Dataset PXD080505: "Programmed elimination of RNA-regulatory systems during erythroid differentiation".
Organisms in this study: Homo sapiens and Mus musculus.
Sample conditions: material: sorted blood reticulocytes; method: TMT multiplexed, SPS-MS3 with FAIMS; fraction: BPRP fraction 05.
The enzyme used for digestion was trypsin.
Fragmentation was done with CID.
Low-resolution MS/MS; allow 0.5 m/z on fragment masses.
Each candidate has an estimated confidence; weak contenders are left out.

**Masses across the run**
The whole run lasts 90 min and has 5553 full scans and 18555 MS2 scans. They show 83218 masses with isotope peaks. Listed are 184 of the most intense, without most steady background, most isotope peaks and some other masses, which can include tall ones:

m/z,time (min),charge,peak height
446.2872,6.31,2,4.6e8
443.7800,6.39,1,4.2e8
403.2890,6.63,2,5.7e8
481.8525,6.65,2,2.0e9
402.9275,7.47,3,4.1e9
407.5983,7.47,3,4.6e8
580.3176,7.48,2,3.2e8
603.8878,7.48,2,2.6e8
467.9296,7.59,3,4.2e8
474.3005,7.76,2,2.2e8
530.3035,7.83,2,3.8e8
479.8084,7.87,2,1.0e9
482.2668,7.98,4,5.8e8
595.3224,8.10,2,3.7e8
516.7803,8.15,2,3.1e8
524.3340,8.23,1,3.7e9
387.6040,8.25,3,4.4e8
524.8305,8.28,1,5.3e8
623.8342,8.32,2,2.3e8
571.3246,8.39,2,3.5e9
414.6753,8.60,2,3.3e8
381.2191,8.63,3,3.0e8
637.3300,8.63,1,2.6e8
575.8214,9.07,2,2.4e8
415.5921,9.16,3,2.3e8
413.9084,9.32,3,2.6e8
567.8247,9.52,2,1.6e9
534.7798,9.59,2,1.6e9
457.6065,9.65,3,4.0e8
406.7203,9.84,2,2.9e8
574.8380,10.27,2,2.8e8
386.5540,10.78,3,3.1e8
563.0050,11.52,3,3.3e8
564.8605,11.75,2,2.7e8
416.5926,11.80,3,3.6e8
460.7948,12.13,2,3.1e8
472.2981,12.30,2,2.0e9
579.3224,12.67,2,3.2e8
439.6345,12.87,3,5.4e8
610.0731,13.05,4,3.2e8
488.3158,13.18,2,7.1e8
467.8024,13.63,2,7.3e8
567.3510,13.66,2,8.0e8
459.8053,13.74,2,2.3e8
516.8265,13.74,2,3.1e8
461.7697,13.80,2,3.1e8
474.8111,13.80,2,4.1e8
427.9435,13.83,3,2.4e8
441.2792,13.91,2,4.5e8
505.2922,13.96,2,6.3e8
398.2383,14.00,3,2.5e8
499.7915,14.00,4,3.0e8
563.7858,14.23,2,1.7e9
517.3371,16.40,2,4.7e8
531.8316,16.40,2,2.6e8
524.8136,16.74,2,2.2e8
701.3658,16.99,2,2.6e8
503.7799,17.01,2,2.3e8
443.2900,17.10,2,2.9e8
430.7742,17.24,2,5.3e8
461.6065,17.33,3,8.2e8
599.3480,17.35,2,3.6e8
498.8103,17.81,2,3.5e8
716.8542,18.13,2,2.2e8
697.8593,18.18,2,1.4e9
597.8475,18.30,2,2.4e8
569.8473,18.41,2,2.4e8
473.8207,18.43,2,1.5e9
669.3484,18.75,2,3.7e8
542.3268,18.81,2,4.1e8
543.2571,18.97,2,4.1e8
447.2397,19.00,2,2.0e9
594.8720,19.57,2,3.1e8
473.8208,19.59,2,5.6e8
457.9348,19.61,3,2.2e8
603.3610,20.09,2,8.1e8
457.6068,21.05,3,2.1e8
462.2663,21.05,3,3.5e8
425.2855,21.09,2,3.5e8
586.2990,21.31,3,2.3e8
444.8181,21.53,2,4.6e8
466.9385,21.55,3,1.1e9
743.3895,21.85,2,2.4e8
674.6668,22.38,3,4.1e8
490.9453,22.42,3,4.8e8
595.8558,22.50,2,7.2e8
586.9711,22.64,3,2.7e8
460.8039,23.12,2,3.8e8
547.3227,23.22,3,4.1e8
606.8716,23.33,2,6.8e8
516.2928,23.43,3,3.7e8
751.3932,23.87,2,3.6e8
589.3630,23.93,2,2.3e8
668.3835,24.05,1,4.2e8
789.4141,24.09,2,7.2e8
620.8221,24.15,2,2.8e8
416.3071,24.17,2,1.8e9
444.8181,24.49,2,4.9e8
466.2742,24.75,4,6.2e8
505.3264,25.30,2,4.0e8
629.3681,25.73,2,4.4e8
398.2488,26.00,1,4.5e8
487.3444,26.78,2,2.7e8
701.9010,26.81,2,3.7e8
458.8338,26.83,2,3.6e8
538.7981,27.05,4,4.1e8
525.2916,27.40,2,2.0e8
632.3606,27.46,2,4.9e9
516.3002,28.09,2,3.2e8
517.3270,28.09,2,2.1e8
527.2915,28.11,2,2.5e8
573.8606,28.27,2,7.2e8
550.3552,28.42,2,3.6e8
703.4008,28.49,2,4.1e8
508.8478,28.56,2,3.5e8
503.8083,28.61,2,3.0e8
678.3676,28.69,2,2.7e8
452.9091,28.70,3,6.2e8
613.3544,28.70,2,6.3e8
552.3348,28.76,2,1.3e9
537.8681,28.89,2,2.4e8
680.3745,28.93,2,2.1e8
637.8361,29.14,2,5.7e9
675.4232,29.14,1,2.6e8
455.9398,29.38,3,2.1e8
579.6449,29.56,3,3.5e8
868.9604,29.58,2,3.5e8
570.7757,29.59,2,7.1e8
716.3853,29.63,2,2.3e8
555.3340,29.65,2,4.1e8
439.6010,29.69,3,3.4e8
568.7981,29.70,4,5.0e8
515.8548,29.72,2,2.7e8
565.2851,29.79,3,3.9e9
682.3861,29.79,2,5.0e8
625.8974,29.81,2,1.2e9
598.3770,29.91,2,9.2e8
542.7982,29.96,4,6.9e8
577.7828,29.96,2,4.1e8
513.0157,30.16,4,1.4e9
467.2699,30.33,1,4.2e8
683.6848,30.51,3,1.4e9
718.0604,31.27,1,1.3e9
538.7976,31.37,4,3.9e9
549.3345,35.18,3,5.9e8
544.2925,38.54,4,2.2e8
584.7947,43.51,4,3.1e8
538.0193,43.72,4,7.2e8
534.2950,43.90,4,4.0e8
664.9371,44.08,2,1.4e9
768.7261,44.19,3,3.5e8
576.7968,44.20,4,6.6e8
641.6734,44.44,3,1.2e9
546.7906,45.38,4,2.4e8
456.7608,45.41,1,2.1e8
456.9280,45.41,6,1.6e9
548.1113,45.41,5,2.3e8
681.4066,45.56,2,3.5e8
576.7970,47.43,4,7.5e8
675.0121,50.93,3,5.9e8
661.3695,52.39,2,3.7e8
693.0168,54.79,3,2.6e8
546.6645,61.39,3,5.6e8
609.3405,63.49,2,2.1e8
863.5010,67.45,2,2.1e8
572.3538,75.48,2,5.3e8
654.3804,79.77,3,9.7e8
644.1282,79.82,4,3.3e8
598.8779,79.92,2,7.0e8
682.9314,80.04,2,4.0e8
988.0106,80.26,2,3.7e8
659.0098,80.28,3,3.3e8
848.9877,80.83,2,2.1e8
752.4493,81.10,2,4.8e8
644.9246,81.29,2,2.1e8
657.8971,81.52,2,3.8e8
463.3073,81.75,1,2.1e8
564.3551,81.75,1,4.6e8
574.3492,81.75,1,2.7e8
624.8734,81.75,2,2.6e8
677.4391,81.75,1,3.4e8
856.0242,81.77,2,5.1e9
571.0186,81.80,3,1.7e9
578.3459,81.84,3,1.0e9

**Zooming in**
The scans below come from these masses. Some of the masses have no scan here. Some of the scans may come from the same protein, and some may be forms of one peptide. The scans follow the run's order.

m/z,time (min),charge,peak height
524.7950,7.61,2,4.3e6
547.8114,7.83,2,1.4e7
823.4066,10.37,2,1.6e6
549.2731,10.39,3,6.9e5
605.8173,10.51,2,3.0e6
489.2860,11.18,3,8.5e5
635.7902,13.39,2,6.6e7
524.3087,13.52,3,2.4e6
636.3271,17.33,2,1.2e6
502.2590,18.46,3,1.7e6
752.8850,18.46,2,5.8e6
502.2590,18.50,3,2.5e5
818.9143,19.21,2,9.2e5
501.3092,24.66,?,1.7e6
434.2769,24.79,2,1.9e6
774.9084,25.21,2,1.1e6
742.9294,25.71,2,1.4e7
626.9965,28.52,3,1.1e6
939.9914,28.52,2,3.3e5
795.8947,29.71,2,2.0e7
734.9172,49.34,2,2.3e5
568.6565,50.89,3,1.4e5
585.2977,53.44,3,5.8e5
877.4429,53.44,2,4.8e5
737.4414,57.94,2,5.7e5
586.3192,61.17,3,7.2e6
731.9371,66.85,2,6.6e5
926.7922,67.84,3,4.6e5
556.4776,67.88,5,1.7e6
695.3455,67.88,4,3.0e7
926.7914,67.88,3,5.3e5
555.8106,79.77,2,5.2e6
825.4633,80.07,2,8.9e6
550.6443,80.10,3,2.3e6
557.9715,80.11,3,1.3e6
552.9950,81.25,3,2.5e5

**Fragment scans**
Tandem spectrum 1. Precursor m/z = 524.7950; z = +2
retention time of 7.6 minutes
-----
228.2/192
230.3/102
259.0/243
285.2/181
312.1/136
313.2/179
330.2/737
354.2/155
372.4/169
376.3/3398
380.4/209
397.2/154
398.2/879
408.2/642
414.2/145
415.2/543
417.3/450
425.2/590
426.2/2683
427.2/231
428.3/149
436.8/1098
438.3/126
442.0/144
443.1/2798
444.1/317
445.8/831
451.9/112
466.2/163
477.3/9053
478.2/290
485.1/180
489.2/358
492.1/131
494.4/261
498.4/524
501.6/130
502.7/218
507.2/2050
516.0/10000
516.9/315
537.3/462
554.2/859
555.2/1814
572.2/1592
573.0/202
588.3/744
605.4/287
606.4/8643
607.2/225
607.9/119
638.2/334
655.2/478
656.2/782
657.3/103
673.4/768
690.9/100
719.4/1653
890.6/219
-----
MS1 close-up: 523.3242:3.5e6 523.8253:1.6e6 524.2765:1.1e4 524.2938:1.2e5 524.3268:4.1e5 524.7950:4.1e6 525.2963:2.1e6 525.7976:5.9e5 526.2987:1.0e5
Peak labels:
  330.2 b4
  376.3 y1
  415.2 a5
  417.3 y5++
  425.2 b5-H2O
  426.2 b5-NH3
  427.2 b5-NH3 isotope
  436.8 y6-H2O++
  443.1 b5
  444.1 b5 isotope
  445.8 y6++
  477.3 y2
  478.2 y2 isotope
  516.0 precursor-H2O++
  554.2 b6-H2O
  555.2 b6-NH3
  572.2 b6
  588.3 y3-H2O
  606.4 y3
  607.2 y3 isotope
  655.2 b7-H2O
  656.2 b7-NH3
  657.3 b7-NH3 isotope
  673.4 b7
  719.4 y4
  890.6 y6
Plausible peptides: {"ASGNLETK(tmt)": "high"}
Protein: Non-selective voltage-gated ion channel VDAC3 (Vdac3, Q60931) (or a close relative)

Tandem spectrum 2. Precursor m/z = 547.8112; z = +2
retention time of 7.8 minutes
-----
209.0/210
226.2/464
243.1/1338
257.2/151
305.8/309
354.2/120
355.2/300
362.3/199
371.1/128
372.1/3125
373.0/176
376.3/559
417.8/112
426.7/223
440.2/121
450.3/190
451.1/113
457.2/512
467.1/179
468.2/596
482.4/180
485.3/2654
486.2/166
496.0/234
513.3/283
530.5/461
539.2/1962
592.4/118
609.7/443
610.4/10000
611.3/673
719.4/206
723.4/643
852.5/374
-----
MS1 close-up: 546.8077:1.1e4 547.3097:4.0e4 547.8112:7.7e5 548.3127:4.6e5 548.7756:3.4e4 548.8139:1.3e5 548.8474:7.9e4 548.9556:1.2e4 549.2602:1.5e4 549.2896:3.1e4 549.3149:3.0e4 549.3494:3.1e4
Peak labels:
  226.2 b2-NH3
  243.1 b2
  355.2 b3-NH3
  372.1 b3
  373.0 b3 isotope
  376.3 y1
  426.7 y5++
  457.2 a4
  468.2 b4-NH3
  485.3 b4
  486.2 b4 isotope
  513.3 y2
  610.4 y3
  611.3 y3 isotope
  719.4 b6
  723.4 y4
  852.5 y5
Plausible peptides: {"NQEIPHK(tmt)": "high"}
Protein: Serine/threonine-protein phosphatase 6 catalytic subunit (Ppp6c, Q9CQR6)

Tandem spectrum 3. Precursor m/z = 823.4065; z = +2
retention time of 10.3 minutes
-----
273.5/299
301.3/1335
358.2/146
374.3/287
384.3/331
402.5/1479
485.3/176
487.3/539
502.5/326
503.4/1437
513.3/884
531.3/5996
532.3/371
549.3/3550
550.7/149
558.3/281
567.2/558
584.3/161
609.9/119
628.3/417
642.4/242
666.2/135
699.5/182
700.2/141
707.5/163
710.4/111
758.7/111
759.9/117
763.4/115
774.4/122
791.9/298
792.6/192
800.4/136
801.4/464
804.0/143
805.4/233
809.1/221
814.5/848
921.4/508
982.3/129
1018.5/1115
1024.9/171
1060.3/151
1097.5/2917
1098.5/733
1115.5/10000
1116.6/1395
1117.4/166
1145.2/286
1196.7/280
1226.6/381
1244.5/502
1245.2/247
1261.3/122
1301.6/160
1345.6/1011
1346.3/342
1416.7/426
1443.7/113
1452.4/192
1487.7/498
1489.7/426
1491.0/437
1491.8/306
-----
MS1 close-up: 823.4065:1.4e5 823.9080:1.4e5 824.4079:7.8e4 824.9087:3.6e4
Peak labels:
  301.3 b1
  374.3 a2
  384.3 b2-H2O
  402.5 b2
  503.4 a3
  513.3 b3-H2O
  531.3 b3
  549.3 y5
  558.3 y10++
  628.3 b4
  805.4 b6-NH3
  814.5 precursor-H2O++
  921.4 y8
  1018.5 y9
  1097.5 b8
  1115.5 y10
  1116.6 y10 isotope
  1196.7 b9
  1226.6 y11-H2O
  1244.5 y11
  1345.6 y12
Plausible peptides: {"(tmt)-ATEPPPC(cam)DVSTSR": "high"}
Protein: Transmembrane 7 superfamily member 3 (Tm7sf3, Q9CRG1)

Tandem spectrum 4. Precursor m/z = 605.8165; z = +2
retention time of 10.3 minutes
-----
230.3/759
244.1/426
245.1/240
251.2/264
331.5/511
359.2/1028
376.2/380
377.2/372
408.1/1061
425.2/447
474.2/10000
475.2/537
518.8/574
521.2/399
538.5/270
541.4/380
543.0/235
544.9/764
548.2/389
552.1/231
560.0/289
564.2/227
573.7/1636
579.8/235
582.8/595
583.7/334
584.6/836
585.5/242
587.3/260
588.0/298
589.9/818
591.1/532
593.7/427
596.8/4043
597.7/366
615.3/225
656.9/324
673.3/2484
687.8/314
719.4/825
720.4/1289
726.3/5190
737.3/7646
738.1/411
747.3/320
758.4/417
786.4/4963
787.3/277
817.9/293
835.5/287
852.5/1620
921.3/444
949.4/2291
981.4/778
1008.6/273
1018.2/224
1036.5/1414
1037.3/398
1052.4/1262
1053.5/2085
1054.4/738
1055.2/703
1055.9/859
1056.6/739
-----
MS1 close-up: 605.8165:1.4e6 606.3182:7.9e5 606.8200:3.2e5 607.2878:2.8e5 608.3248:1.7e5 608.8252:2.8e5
Peak labels:
  244.1 y2-H2O
  359.2 b1
  408.1 y3-NH3
  425.2 y3
  474.2 b2
  475.2 b2 isotope
  521.2 y4-NH3
  596.8 precursor-H2O++
  673.3 b4
  719.4 y6-H2O
  720.4 y6-NH3
  737.3 y6
  786.4 b5
  787.3 b5 isotope
  852.5 y7
  949.4 b6
  1036.5 b7
  1037.3 b7 isotope
Plausible peptides: {"(tmt)-EDQALYSR": "high"}
Protein: 5-hydroxymethyl-dUMP N-hydrolase (Dnph1, Q80VJ3)

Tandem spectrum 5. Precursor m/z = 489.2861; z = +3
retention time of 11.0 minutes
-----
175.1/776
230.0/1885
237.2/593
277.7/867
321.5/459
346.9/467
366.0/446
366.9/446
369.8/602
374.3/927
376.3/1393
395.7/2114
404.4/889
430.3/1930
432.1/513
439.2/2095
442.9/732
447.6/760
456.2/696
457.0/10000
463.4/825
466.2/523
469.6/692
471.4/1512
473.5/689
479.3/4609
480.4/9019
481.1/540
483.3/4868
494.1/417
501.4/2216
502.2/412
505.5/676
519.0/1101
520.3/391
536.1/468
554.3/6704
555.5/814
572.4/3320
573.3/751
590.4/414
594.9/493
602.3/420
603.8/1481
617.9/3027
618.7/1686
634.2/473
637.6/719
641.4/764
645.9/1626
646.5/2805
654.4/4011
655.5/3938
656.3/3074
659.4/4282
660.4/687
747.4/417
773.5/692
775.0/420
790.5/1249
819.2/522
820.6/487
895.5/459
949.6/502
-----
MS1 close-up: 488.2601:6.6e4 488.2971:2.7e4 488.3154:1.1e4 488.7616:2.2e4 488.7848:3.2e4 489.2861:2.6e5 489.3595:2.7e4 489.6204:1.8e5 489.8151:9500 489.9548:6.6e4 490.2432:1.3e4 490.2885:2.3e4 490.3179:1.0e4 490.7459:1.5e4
Peak labels:
  175.1 y1
  277.7 y5++
  369.8 b6-H2O++
  404.4 y7++
  430.3 b2
  457.0 b7++
  501.4 b3
  502.2 b3 isotope
  505.5 b8++
  519.0 y10++
  554.3 y5
  555.5 y5 isotope
  572.4 b4
  573.3 b4 isotope
  617.9 b10++
  641.4 b5-H2O
  646.5 b11++
  659.4 b5
  660.4 b5 isotope
  790.5 y7-NH3
  895.5 b7-NH3
Plausible peptides: {"(tmt)-SLAASPRPPQGR": "high"}
Protein: Dolichol-phosphate mannosyltransferase subunit 1 (Dpm1, O70152)

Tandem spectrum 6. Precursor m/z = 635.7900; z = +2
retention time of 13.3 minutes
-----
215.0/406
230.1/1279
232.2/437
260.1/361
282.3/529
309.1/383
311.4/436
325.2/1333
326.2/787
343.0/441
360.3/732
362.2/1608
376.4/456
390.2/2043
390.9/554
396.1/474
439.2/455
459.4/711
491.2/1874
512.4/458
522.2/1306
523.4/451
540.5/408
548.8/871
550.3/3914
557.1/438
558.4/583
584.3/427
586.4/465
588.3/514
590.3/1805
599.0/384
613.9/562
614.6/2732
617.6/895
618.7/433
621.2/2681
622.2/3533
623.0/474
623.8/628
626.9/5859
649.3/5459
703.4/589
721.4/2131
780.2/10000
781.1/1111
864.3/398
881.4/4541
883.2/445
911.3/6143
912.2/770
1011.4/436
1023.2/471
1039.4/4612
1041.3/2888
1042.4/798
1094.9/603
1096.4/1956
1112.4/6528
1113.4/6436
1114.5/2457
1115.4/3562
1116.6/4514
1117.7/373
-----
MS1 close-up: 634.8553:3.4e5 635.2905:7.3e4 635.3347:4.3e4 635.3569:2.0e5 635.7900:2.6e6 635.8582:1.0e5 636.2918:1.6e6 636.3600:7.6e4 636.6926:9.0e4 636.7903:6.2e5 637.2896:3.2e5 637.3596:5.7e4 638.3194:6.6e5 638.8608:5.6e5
Peak labels:
  215.0 y2-NH3
  232.2 y2
  360.3 y3
  362.2 a1
  390.2 b1
  491.2 y4
  522.2 a2
  550.3 b2
  621.2 a3
  622.2 y5
  626.9 precursor-H2O++
  649.3 b3
  721.4 y6
  780.2 b4
  781.1 b4 isotope
  864.3 y7-NH3
  881.4 y7
  911.3 b5
  912.2 b5 isotope
  1039.4 b6
  1096.4 b7
Plausible peptides: {"(tmt)-C(cam)C(cam)VMMQGR": "high"}
Protein: Purine nucleoside phosphorylase (Pnp, P23492)

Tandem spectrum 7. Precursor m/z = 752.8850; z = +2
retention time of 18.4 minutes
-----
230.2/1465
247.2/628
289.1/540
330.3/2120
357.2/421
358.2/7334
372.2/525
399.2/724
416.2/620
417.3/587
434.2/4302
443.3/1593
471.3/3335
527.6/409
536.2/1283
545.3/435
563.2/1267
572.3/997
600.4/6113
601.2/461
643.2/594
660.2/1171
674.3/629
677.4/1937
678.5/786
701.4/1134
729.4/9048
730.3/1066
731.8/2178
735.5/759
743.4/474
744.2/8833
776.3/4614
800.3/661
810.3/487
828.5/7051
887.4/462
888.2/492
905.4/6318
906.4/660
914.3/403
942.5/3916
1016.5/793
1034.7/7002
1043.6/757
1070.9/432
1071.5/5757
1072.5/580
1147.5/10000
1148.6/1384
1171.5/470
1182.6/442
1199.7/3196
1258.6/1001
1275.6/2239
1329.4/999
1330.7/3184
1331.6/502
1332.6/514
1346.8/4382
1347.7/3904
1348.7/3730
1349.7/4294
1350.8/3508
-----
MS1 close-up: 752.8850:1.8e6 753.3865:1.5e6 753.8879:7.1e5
Peak labels:
  289.1 y2-NH3
  330.3 a1 or y5-H2O++
  358.2 b1
  416.2 y3-H2O
  434.2 y3
  443.3 a2
  471.3 b2
  545.3 y4-H2O
  563.2 y4
  572.3 a3
  600.4 b3
  601.2 b3 isotope
  677.4 y5
  678.5 y5 isotope
  701.4 a4
  729.4 b4
  730.3 b4 isotope
  744.2 precursor-H2O++
  776.3 y6
  828.5 b5
  887.4 y7-H2O
  905.4 y7
  906.4 y7 isotope
  942.5 b6
  1016.5 y8-H2O
  1043.6 a7
  1071.5 b7
  1072.5 b7 isotope
  1147.5 y9
  1148.6 y9 isotope
  1182.6 b8-NH3
  1199.7 b8
  1330.7 b9
  1331.6 b9 isotope
Plausible peptides: {"(tmt)-QIEEVNEQMR": "high"}
Protein: DnaJ homolog subfamily C member 2 (Dnajc2, P54103)

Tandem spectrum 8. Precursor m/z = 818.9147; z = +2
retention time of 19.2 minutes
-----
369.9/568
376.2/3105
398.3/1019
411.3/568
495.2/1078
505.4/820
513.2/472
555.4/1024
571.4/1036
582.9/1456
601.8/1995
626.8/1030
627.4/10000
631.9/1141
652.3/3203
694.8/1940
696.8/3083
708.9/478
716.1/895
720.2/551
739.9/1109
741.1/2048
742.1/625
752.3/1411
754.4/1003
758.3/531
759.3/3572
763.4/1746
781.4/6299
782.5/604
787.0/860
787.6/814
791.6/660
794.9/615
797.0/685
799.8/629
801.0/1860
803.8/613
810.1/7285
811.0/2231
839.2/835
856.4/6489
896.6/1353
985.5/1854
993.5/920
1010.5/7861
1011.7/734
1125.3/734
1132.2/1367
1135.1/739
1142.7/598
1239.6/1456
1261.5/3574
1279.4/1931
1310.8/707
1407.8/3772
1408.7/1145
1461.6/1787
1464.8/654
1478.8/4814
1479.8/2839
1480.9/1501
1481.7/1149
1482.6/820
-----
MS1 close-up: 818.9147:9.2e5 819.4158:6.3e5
Peak labels:
  376.2 y1
  398.3 b2
  495.2 b3-NH3
  505.4 y2
  627.4 b4
  652.3 y3
  763.4 y4-H2O
  781.4 y4
  782.5 y4 isotope
  810.1 precursor-H2O++
  839.2 b6-NH3
  856.4 b6
  896.6 y5
  985.5 b7
  993.5 y6-NH3
  1010.5 y6
  1011.7 y6 isotope
  1125.3 y7
  1239.6 y8
  1261.5 b9
  1310.8 y9
Plausible peptides: {"(tmt)-PANDNDEFEK(tmt)": "high"}
Protein: Tudor domain-containing protein 3 (Tdrd3, Q91W18)

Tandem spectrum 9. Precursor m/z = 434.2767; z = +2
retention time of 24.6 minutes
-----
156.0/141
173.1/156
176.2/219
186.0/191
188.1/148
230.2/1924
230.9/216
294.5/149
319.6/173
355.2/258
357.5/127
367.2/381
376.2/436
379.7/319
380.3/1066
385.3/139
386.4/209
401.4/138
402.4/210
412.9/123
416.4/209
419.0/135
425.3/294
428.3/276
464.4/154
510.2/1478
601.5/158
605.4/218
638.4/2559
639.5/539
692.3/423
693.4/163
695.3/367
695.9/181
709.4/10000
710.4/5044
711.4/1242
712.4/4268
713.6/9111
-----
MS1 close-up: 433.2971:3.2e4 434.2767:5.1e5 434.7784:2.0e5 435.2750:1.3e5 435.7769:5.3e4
Peak labels: nothing assigned
Plausible peptides: unknown

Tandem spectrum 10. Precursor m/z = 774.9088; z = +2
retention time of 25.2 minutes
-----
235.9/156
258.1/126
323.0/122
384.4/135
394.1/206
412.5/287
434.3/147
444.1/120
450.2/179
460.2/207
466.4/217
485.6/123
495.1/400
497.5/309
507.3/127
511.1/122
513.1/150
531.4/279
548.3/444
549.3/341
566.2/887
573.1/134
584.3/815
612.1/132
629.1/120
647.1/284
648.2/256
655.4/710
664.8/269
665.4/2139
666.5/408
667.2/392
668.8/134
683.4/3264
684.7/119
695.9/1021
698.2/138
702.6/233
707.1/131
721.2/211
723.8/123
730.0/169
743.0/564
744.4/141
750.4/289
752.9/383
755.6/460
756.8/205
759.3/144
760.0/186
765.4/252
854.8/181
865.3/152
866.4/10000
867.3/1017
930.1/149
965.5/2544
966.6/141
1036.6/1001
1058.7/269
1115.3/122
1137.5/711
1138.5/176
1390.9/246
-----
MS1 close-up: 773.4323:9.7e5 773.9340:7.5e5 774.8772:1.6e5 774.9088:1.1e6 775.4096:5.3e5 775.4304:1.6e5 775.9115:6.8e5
Peak labels:
  394.1 b5-H2O
  495.1 b6-H2O
  566.2 b7-H2O
  584.3 b7
  655.4 a8
  665.4 b8-H2O
  666.5 b8-H2O isotope
  683.4 b8
  695.9 y11++
  866.4 y5
  867.3 y5 isotope
  965.5 y6
  966.6 y6 isotope
  1036.6 y7
  1058.7 b11
  1137.5 y8
  1138.5 y8 isotope
  1390.9 y11
Plausible peptides: {"SAGPVTAVPYDDK(tmt)": "high"}
Protein: Tudor domain-containing protein 3 (Tdrd3, Q91W18)

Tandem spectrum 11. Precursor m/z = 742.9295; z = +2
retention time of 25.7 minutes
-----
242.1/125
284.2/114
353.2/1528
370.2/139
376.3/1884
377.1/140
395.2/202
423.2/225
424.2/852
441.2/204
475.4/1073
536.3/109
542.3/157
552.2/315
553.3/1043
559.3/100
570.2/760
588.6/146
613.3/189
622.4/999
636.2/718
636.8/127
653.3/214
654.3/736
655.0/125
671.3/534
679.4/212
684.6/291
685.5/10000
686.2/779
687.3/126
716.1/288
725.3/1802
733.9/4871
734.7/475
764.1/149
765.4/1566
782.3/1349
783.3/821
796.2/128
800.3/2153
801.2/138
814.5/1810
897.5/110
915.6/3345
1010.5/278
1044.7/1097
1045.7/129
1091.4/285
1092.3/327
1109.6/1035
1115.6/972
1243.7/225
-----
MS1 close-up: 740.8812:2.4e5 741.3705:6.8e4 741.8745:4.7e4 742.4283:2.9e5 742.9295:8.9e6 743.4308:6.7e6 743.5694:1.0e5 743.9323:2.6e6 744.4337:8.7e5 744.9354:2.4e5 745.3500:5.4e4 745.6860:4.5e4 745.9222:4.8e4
Peak labels:
  242.1 b2
  353.2 b3-NH3
  370.2 b3
  376.3 y1
  423.2 b4-H2O
  424.2 b4-NH3
  441.2 b4
  475.4 y2
  552.2 b5-H2O
  553.3 b5-NH3
  570.2 b5
  622.4 y9++
  653.3 b6-H2O
  654.3 b6-NH3
  671.3 b6
  679.4 y10++
  685.5 y4
  733.9 precursor-H2O++
  782.3 b7-H2O
  800.3 b7
  801.2 b7 isotope
  814.5 y5
  915.6 y6
  1010.5 b9
  1044.7 y7
  1045.7 y7 isotope
  1091.4 b10-H2O
  1109.6 b10
  1115.6 y8
  1243.7 y9
Plausible peptides: {"QLQAETEPIVK(tmt)": "high"}
Protein: Eukaryotic translation initiation factor 3 subunit E (Eif3e, P60229)

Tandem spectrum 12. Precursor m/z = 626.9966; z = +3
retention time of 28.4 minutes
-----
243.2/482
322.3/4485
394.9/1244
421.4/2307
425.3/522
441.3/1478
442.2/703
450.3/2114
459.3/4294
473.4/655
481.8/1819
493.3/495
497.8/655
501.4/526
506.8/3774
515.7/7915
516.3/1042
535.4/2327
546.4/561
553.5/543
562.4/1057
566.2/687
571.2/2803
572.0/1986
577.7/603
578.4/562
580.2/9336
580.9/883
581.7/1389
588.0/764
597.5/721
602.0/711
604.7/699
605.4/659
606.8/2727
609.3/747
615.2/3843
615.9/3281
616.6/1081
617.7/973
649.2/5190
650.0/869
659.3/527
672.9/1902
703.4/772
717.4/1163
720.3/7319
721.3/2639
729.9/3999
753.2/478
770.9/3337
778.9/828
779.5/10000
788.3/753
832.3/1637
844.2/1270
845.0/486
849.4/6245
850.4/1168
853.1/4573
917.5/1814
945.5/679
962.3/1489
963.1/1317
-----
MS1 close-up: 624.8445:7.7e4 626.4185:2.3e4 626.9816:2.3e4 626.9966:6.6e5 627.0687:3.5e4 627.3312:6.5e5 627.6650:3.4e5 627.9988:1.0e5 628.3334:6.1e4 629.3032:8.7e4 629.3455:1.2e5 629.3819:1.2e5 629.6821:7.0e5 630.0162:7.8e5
Peak labels:
  322.3 y2
  394.9 b5++
  421.4 y3
  425.3 y7++
  441.3 b2-H2O
  459.3 b2
  481.8 y8++
  506.8 b7-H2O++
  515.7 b7++
  535.4 y4
  546.4 y9++
  571.2 b8-H2O++ or b3-NH3
  580.2 b8++
  581.7 y10++
  606.8 b9-H2O++
  615.9 b9++
  649.2 y5
  672.9 b10++
  703.4 y6-NH3
  717.4 b4
  720.3 y6
  721.3 y6 isotope
  729.9 b11++
  779.5 b12++
  788.3 b5
  844.2 b13-H2O++
  849.4 y7
  850.4 y7 isotope
  853.1 b13++
  917.5 b6
  945.5 y8-NH3
Plausible peptides: {"TK(tmt)EEAELEANNVFR": "high"}
Protein: UMP-CMP kinase 2, mitochondrial (Cmpk2, Q3U5Q7)

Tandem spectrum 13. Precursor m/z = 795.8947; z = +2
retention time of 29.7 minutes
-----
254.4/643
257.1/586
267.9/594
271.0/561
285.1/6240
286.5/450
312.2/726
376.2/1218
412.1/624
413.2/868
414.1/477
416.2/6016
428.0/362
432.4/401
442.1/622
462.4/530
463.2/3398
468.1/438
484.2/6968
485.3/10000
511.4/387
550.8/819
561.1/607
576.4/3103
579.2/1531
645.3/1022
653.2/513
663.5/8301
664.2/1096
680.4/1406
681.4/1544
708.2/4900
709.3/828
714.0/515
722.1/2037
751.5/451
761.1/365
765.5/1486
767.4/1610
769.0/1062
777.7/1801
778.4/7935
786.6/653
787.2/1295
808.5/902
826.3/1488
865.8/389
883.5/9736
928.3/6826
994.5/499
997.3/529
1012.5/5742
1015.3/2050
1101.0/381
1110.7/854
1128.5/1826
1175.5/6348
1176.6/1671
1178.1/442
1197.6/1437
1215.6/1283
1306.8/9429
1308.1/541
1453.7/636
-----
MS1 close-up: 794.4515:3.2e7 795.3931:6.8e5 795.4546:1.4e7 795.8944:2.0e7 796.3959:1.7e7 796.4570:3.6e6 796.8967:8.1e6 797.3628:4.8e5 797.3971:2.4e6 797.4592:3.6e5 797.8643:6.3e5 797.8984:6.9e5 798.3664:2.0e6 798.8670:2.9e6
Peak labels:
  257.1 a2
  285.1 b2
  376.2 y1
  416.2 b3
  463.2 y2
  561.1 b4-H2O
  576.4 y3
  579.2 b4
  663.5 y4
  708.2 b5
  709.3 b5 isotope
  765.5 b6
  787.2 precursor-H2O++
  808.5 y5-H2O
  826.3 y5
  883.5 y6
  928.3 b7
  994.5 y7-H2O
  997.3 b8-H2O
  1012.5 y7
  1015.3 b8
  1128.5 b9
  1175.5 y8
  1176.6 y8 isotope
  1197.6 b10-H2O
  1215.6 b10
  1306.8 y9
Plausible peptides: {"FHMYEGYSLSK(tmt)": "high"}
Protein: Purine nucleoside phosphorylase (Pnp, P23492)

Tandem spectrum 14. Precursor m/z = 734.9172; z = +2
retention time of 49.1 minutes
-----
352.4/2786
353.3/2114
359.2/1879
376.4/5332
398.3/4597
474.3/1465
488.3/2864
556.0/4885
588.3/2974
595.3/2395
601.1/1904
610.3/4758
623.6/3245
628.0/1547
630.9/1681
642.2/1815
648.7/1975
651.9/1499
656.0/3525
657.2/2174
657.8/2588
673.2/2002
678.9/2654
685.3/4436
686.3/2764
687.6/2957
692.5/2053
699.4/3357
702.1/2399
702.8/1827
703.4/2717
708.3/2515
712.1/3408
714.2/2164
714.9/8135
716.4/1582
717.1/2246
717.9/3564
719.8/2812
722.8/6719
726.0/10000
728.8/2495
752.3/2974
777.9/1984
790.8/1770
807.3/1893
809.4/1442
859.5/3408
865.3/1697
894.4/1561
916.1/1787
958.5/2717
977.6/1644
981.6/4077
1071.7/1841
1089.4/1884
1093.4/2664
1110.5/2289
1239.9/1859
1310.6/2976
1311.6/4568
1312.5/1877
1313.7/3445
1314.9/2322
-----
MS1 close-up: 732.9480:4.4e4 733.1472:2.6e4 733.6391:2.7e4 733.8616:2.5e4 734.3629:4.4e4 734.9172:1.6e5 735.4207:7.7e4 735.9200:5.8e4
Peak labels: nothing assigned
Plausible peptides: unassigned

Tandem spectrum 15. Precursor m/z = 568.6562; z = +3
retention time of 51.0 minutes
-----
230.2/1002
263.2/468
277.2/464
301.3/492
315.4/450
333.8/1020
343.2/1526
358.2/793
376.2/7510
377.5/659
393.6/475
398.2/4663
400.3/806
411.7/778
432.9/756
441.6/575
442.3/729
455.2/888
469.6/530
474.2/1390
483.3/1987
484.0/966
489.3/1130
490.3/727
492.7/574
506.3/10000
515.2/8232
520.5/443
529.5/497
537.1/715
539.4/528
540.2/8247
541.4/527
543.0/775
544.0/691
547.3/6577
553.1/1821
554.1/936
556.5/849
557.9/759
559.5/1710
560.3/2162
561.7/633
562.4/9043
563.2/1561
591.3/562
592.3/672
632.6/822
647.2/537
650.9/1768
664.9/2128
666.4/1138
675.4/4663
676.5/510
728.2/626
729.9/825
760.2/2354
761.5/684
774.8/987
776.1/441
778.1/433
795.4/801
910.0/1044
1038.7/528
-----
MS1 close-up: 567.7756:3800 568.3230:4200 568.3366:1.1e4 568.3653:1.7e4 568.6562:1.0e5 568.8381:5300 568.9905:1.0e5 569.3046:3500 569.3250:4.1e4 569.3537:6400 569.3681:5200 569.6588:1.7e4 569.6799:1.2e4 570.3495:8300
Peak labels:
  277.2 b3++
  301.3 a1
  333.8 b4++
  358.2 y1-H2O
  376.2 y1
  398.2 b5++
  411.7 y4++
  455.2 y5++
  506.3 b7-H2O++
  515.2 b7++
  562.4 y2
  664.9 b9++
  666.4 b4
  675.4 y3
  676.5 y3 isotope
  795.4 b5
Plausible peptides: {"(tmt)-VSHLESM(ox)LWK(tmt)": "high"}
Protein: Signal-induced proliferation-associated protein 1 (Sipa1, P46062)

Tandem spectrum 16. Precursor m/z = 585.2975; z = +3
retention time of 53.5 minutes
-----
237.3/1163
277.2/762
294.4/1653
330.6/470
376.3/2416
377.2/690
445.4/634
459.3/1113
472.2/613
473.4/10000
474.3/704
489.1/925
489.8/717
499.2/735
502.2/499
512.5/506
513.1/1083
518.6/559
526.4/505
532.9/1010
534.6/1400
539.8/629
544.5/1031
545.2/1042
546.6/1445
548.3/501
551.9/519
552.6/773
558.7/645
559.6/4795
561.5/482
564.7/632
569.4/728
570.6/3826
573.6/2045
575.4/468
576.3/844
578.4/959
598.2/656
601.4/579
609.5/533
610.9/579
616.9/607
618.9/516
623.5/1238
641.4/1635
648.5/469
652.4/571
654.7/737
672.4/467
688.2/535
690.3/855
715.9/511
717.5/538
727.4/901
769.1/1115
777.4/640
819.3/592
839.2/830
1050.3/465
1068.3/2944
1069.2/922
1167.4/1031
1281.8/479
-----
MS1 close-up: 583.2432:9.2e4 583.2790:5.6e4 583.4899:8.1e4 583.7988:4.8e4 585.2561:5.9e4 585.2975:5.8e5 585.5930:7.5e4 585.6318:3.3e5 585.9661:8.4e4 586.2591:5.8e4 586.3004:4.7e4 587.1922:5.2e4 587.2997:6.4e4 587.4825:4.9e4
Peak labels:
  237.3 y2++
  294.4 y3++
  376.3 y1
  377.2 y1 isotope
  459.3 y6++
  473.4 y2
  474.3 y2 isotope
  499.2 b8++
  502.2 b4
  532.9 y7++
  534.6 b9++
  569.4 y3-H2O
  641.4 b11++
  690.3 b6
  777.4 y11++
  1068.3 b9
  1069.2 b9 isotope
  1167.4 b10
Plausible peptides: {"VTWDSTFC(cam)AVNPK(tmt)": "high"}
Protein: Coronin-1B (Coro1b, Q9WUM3)

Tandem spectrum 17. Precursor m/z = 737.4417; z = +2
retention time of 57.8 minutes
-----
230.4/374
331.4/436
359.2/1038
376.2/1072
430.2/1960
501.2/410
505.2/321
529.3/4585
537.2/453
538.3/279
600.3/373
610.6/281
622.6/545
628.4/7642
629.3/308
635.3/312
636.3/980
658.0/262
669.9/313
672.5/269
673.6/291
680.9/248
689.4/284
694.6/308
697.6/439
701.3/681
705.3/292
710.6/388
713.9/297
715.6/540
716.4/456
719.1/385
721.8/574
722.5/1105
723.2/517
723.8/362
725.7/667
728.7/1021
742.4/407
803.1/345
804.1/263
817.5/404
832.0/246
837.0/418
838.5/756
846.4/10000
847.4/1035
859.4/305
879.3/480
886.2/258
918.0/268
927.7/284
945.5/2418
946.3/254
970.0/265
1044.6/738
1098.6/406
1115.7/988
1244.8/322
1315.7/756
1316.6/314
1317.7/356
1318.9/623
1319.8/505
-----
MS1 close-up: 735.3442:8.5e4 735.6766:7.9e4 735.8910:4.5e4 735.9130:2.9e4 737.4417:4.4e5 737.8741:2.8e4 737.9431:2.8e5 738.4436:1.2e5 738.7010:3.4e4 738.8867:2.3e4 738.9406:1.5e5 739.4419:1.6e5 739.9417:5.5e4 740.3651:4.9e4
Peak labels:
  359.2 b1
  376.2 y1
  430.2 b2
  501.2 a3
  505.2 y2
  529.3 b3
  600.3 a4
  628.4 b4
  629.3 b4 isotope
  636.3 y3
  728.7 precursor-H2O++
  838.5 b6
  846.4 y5
  847.4 y5 isotope
  945.5 y6
  946.3 y6 isotope
  1044.6 y7
  1115.7 y8
Plausible peptides: {"(tmt)-EAVVPIMEK(tmt)": "high"}
Protein: Lysosomal thioesterase PPT2 (Ppt2, O35448)

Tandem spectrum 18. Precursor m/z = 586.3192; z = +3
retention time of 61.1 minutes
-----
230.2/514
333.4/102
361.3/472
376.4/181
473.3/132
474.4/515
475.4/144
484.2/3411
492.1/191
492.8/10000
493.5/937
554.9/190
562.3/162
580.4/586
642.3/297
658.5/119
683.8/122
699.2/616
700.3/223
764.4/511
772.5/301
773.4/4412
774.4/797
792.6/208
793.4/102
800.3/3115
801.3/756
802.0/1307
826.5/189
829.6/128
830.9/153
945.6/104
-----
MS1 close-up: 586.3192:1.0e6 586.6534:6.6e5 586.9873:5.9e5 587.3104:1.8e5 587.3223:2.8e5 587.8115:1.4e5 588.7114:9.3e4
Peak labels: nothing assigned
Plausible peptides: unidentified

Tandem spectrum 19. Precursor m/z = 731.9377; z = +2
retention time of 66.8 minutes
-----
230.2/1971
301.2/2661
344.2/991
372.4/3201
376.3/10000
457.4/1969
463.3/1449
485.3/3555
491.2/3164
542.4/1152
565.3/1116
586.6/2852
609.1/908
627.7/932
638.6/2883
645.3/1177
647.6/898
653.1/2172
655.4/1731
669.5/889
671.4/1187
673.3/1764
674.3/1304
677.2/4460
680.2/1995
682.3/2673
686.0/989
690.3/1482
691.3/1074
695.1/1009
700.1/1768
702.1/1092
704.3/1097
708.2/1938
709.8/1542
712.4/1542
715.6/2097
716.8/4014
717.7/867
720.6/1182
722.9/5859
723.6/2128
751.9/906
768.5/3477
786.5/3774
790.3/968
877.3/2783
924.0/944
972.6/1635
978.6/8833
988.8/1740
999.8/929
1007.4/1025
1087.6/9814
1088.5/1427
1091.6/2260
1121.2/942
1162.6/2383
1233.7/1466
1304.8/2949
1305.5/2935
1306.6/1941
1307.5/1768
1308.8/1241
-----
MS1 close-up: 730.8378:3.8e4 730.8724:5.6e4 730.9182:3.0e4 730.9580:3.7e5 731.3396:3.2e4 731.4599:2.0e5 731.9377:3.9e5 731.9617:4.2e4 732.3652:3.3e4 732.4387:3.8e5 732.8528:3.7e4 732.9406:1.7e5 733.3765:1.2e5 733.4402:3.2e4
Peak labels:
  301.2 b1
  344.2 a2
  372.4 b2
  376.3 y1
  457.4 a3
  485.3 b3
  491.2 y2
  655.4 b5-H2O
  673.3 b5
  677.2 y3
  722.9 precursor-H2O++
  768.5 b6-H2O
  786.5 b6
  972.6 b7
  978.6 y6
  1087.6 b8
  1088.5 b8 isotope
  1091.6 y7
  1162.6 y8
Plausible peptides: {"(tmt)-AAITSIWDK(tmt)": "high"}
Protein: Hemoglobin subunit beta-H1 (Hbb-bh1, P04444) (or a close relative)

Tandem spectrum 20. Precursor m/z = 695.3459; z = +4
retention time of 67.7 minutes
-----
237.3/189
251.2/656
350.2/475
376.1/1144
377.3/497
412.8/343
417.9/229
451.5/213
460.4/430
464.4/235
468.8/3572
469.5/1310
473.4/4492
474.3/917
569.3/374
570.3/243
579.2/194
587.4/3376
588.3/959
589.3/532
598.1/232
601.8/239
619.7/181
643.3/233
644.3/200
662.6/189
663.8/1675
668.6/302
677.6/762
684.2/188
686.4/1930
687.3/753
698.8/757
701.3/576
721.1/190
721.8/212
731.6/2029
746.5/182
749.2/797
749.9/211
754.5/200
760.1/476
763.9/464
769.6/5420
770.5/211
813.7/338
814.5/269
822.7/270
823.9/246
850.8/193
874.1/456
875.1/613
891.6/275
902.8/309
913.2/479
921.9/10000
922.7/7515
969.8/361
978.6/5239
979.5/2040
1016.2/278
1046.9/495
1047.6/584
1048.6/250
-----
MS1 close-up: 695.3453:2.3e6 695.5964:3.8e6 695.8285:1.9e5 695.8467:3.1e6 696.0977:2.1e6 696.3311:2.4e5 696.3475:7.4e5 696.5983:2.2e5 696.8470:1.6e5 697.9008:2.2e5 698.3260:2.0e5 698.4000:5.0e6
Peak labels:
  376.1 y1
  468.8 y6++
  473.4 y2
  474.3 y2 isotope
  569.3 y3-H2O
  587.4 y3
  588.3 y3 isotope
  686.4 y4
  687.3 y4 isotope
  921.9 b13++
  978.6 b14++
  1046.9 b15++
Plausible peptides: {"(tmt)-FVLC(cam)PEC(cam)ENPETDLHVNPK(tmt) and a sodium ion in place of a proton (+21.982 Da), position not fixed by the fragments": "fairly high"}
Protein: Eukaryotic translation initiation factor 5 (Eif5, P59325)

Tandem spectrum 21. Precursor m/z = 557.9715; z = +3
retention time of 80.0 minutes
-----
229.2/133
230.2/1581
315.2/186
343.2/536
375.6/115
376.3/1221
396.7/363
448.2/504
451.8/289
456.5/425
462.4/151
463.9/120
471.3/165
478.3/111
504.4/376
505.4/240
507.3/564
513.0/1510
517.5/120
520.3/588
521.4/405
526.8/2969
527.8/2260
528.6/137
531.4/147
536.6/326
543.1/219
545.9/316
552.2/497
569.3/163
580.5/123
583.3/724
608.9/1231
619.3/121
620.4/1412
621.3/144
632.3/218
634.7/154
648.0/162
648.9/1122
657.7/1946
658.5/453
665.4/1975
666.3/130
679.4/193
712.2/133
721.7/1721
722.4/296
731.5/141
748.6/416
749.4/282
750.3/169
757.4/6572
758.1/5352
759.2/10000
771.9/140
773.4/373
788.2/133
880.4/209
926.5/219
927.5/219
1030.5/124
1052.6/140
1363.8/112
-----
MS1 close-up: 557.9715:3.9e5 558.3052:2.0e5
Peak labels: nothing assigned
Plausible peptides: unassigned

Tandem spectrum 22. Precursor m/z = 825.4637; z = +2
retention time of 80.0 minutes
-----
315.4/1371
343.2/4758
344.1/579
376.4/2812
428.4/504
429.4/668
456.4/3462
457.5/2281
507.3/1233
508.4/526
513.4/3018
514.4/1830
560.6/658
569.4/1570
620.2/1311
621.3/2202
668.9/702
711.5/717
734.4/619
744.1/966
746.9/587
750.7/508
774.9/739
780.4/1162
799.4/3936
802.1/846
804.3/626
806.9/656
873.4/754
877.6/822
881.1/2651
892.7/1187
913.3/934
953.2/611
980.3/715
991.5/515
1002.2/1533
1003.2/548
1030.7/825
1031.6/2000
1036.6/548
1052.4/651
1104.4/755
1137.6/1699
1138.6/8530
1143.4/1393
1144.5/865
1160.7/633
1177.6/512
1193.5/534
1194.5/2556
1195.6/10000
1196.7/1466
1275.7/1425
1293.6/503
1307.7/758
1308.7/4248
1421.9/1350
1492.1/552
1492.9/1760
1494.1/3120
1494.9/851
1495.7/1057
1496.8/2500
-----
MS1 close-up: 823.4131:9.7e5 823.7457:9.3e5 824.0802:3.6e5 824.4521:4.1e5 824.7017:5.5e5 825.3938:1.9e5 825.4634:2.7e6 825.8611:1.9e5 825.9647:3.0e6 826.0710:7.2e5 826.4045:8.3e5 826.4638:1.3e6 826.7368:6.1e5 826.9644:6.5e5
Peak labels:
  315.4 a1
  343.2 b1
  376.4 y1
  428.4 a2
  456.4 b2
  507.3 y2
  508.4 y2 isotope
  513.4 b3
  569.4 y7++
  620.2 y3
  1030.7 b7
  1137.6 y7
  1143.4 b8
  1144.5 b8 isotope
  1177.6 y8-NH3
  1194.5 y8
  1307.7 y9
Plausible peptides: {"(tmt)-LLGPC(cam)MEIMK(tmt)": "high"}
Protein: cAMP-dependent protein kinase type II-beta regulatory subunit (Prkar2b, P31324)

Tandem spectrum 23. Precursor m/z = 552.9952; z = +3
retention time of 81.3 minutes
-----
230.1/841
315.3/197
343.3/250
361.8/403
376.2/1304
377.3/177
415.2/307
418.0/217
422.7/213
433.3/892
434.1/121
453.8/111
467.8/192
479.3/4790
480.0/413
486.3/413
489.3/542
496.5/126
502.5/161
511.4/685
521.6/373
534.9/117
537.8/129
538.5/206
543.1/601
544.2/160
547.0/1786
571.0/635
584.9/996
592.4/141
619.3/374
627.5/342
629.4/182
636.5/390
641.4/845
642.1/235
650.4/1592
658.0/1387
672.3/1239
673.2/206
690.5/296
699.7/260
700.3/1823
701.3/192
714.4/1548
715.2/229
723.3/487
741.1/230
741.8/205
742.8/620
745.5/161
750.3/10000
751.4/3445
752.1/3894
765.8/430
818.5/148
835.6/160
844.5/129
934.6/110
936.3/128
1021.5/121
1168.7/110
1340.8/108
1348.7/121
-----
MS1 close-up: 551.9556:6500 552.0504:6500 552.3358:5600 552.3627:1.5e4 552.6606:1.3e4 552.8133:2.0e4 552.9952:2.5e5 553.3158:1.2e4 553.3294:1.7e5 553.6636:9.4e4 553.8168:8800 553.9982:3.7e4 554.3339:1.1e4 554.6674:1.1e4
Peak labels: nothing assigned
Plausible peptides: unassigned

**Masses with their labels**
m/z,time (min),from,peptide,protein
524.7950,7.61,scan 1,ASGNLETK(tmt),Vdac3 (or a close relative)
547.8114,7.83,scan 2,NQEIPHK(tmt),Ppp6c
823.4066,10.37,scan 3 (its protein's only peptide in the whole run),(tmt)-ATEPPPC(cam)DVSTSR,Tm7sf3 (rests on one peptide)
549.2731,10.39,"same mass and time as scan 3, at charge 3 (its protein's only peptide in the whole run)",(tmt)-ATEPPPC(cam)DVSTSR,Tm7sf3 (rests on one peptide)
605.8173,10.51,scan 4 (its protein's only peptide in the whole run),(tmt)-EDQALYSR,Dnph1 (rests on one peptide)
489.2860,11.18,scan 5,(tmt)-SLAASPRPPQGR,Dpm1
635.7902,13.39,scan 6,(tmt)-C(cam)C(cam)VMMQGR,Pnp
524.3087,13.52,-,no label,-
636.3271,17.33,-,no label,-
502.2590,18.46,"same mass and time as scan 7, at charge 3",(tmt)-QIEEVNEQMR,Dnajc2
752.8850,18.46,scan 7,(tmt)-QIEEVNEQMR,Dnajc2
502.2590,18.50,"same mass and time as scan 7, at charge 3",(tmt)-QIEEVNEQMR,Dnajc2
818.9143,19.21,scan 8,(tmt)-PANDNDEFEK(tmt),Tdrd3
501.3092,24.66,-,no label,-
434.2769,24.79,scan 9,no label,-
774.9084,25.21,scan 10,SAGPVTAVPYDDK(tmt),Tdrd3
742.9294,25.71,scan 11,QLQAETEPIVK(tmt),Eif3e
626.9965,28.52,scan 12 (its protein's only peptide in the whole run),TK(tmt)EEAELEANNVFR,Cmpk2 (rests on one peptide)
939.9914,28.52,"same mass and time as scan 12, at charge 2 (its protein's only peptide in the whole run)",TK(tmt)EEAELEANNVFR,Cmpk2 (rests on one peptide)
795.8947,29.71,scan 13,FHMYEGYSLSK(tmt),Pnp
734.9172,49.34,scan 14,no label,-
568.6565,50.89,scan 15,(tmt)-VSHLESM(ox)LWK(tmt),Sipa1
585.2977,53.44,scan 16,VTWDSTFC(cam)AVNPK(tmt),Coro1b
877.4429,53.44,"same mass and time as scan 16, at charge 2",VTWDSTFC(cam)AVNPK(tmt),Coro1b
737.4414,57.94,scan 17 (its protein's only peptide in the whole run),(tmt)-EAVVPIMEK(tmt),Ppt2 (rests on one peptide)
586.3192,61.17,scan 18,no label,-
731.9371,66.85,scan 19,(tmt)-AAITSIWDK(tmt),Hbb-bh1 (or a close relative)
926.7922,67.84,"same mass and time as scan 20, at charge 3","(tmt)-FVLC(cam)PEC(cam)ENPETDLHVNPK(tmt) and a sodium ion in place of a proton (+21.982 Da), position not fixed by the fragments",Eif5
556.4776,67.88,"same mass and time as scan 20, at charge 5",(tmt)-FVLC(cam)PEC(cam)ENPETDLHVNPK(tmt) with a sodium ion in place of a proton (+21.982 Da); the site is not settled,Eif5
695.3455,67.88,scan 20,"(tmt)-FVLC(cam)PEC(cam)ENPETDLHVNPK(tmt) plus a sodium ion in place of a proton (+21.982 Da), site not determined",Eif5
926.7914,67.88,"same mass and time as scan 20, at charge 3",(tmt)-FVLC(cam)PEC(cam)ENPETDLHVNPK(tmt) with a sodium ion in place of a proton (+21.982 Da) (unlocalised),Eif5
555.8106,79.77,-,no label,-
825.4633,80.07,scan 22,(tmt)-LLGPC(cam)MEIMK(tmt),Prkar2b
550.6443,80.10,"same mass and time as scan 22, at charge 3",(tmt)-LLGPC(cam)MEIMK(tmt),Prkar2b
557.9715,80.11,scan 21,no label,-
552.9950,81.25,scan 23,no label,-

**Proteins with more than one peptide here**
- Scans 6 and 13: 2 peptides of Purine nucleoside phosphorylase (Pnp, P23492). These scans cover residues 77-95 of its 289 residues.
- Scans 8 and 10: 2 peptides of Tudor domain-containing protein 3 (Tdrd3, Q91W18). These scans cover residues 216-225 and 604-616 of its 743 residues.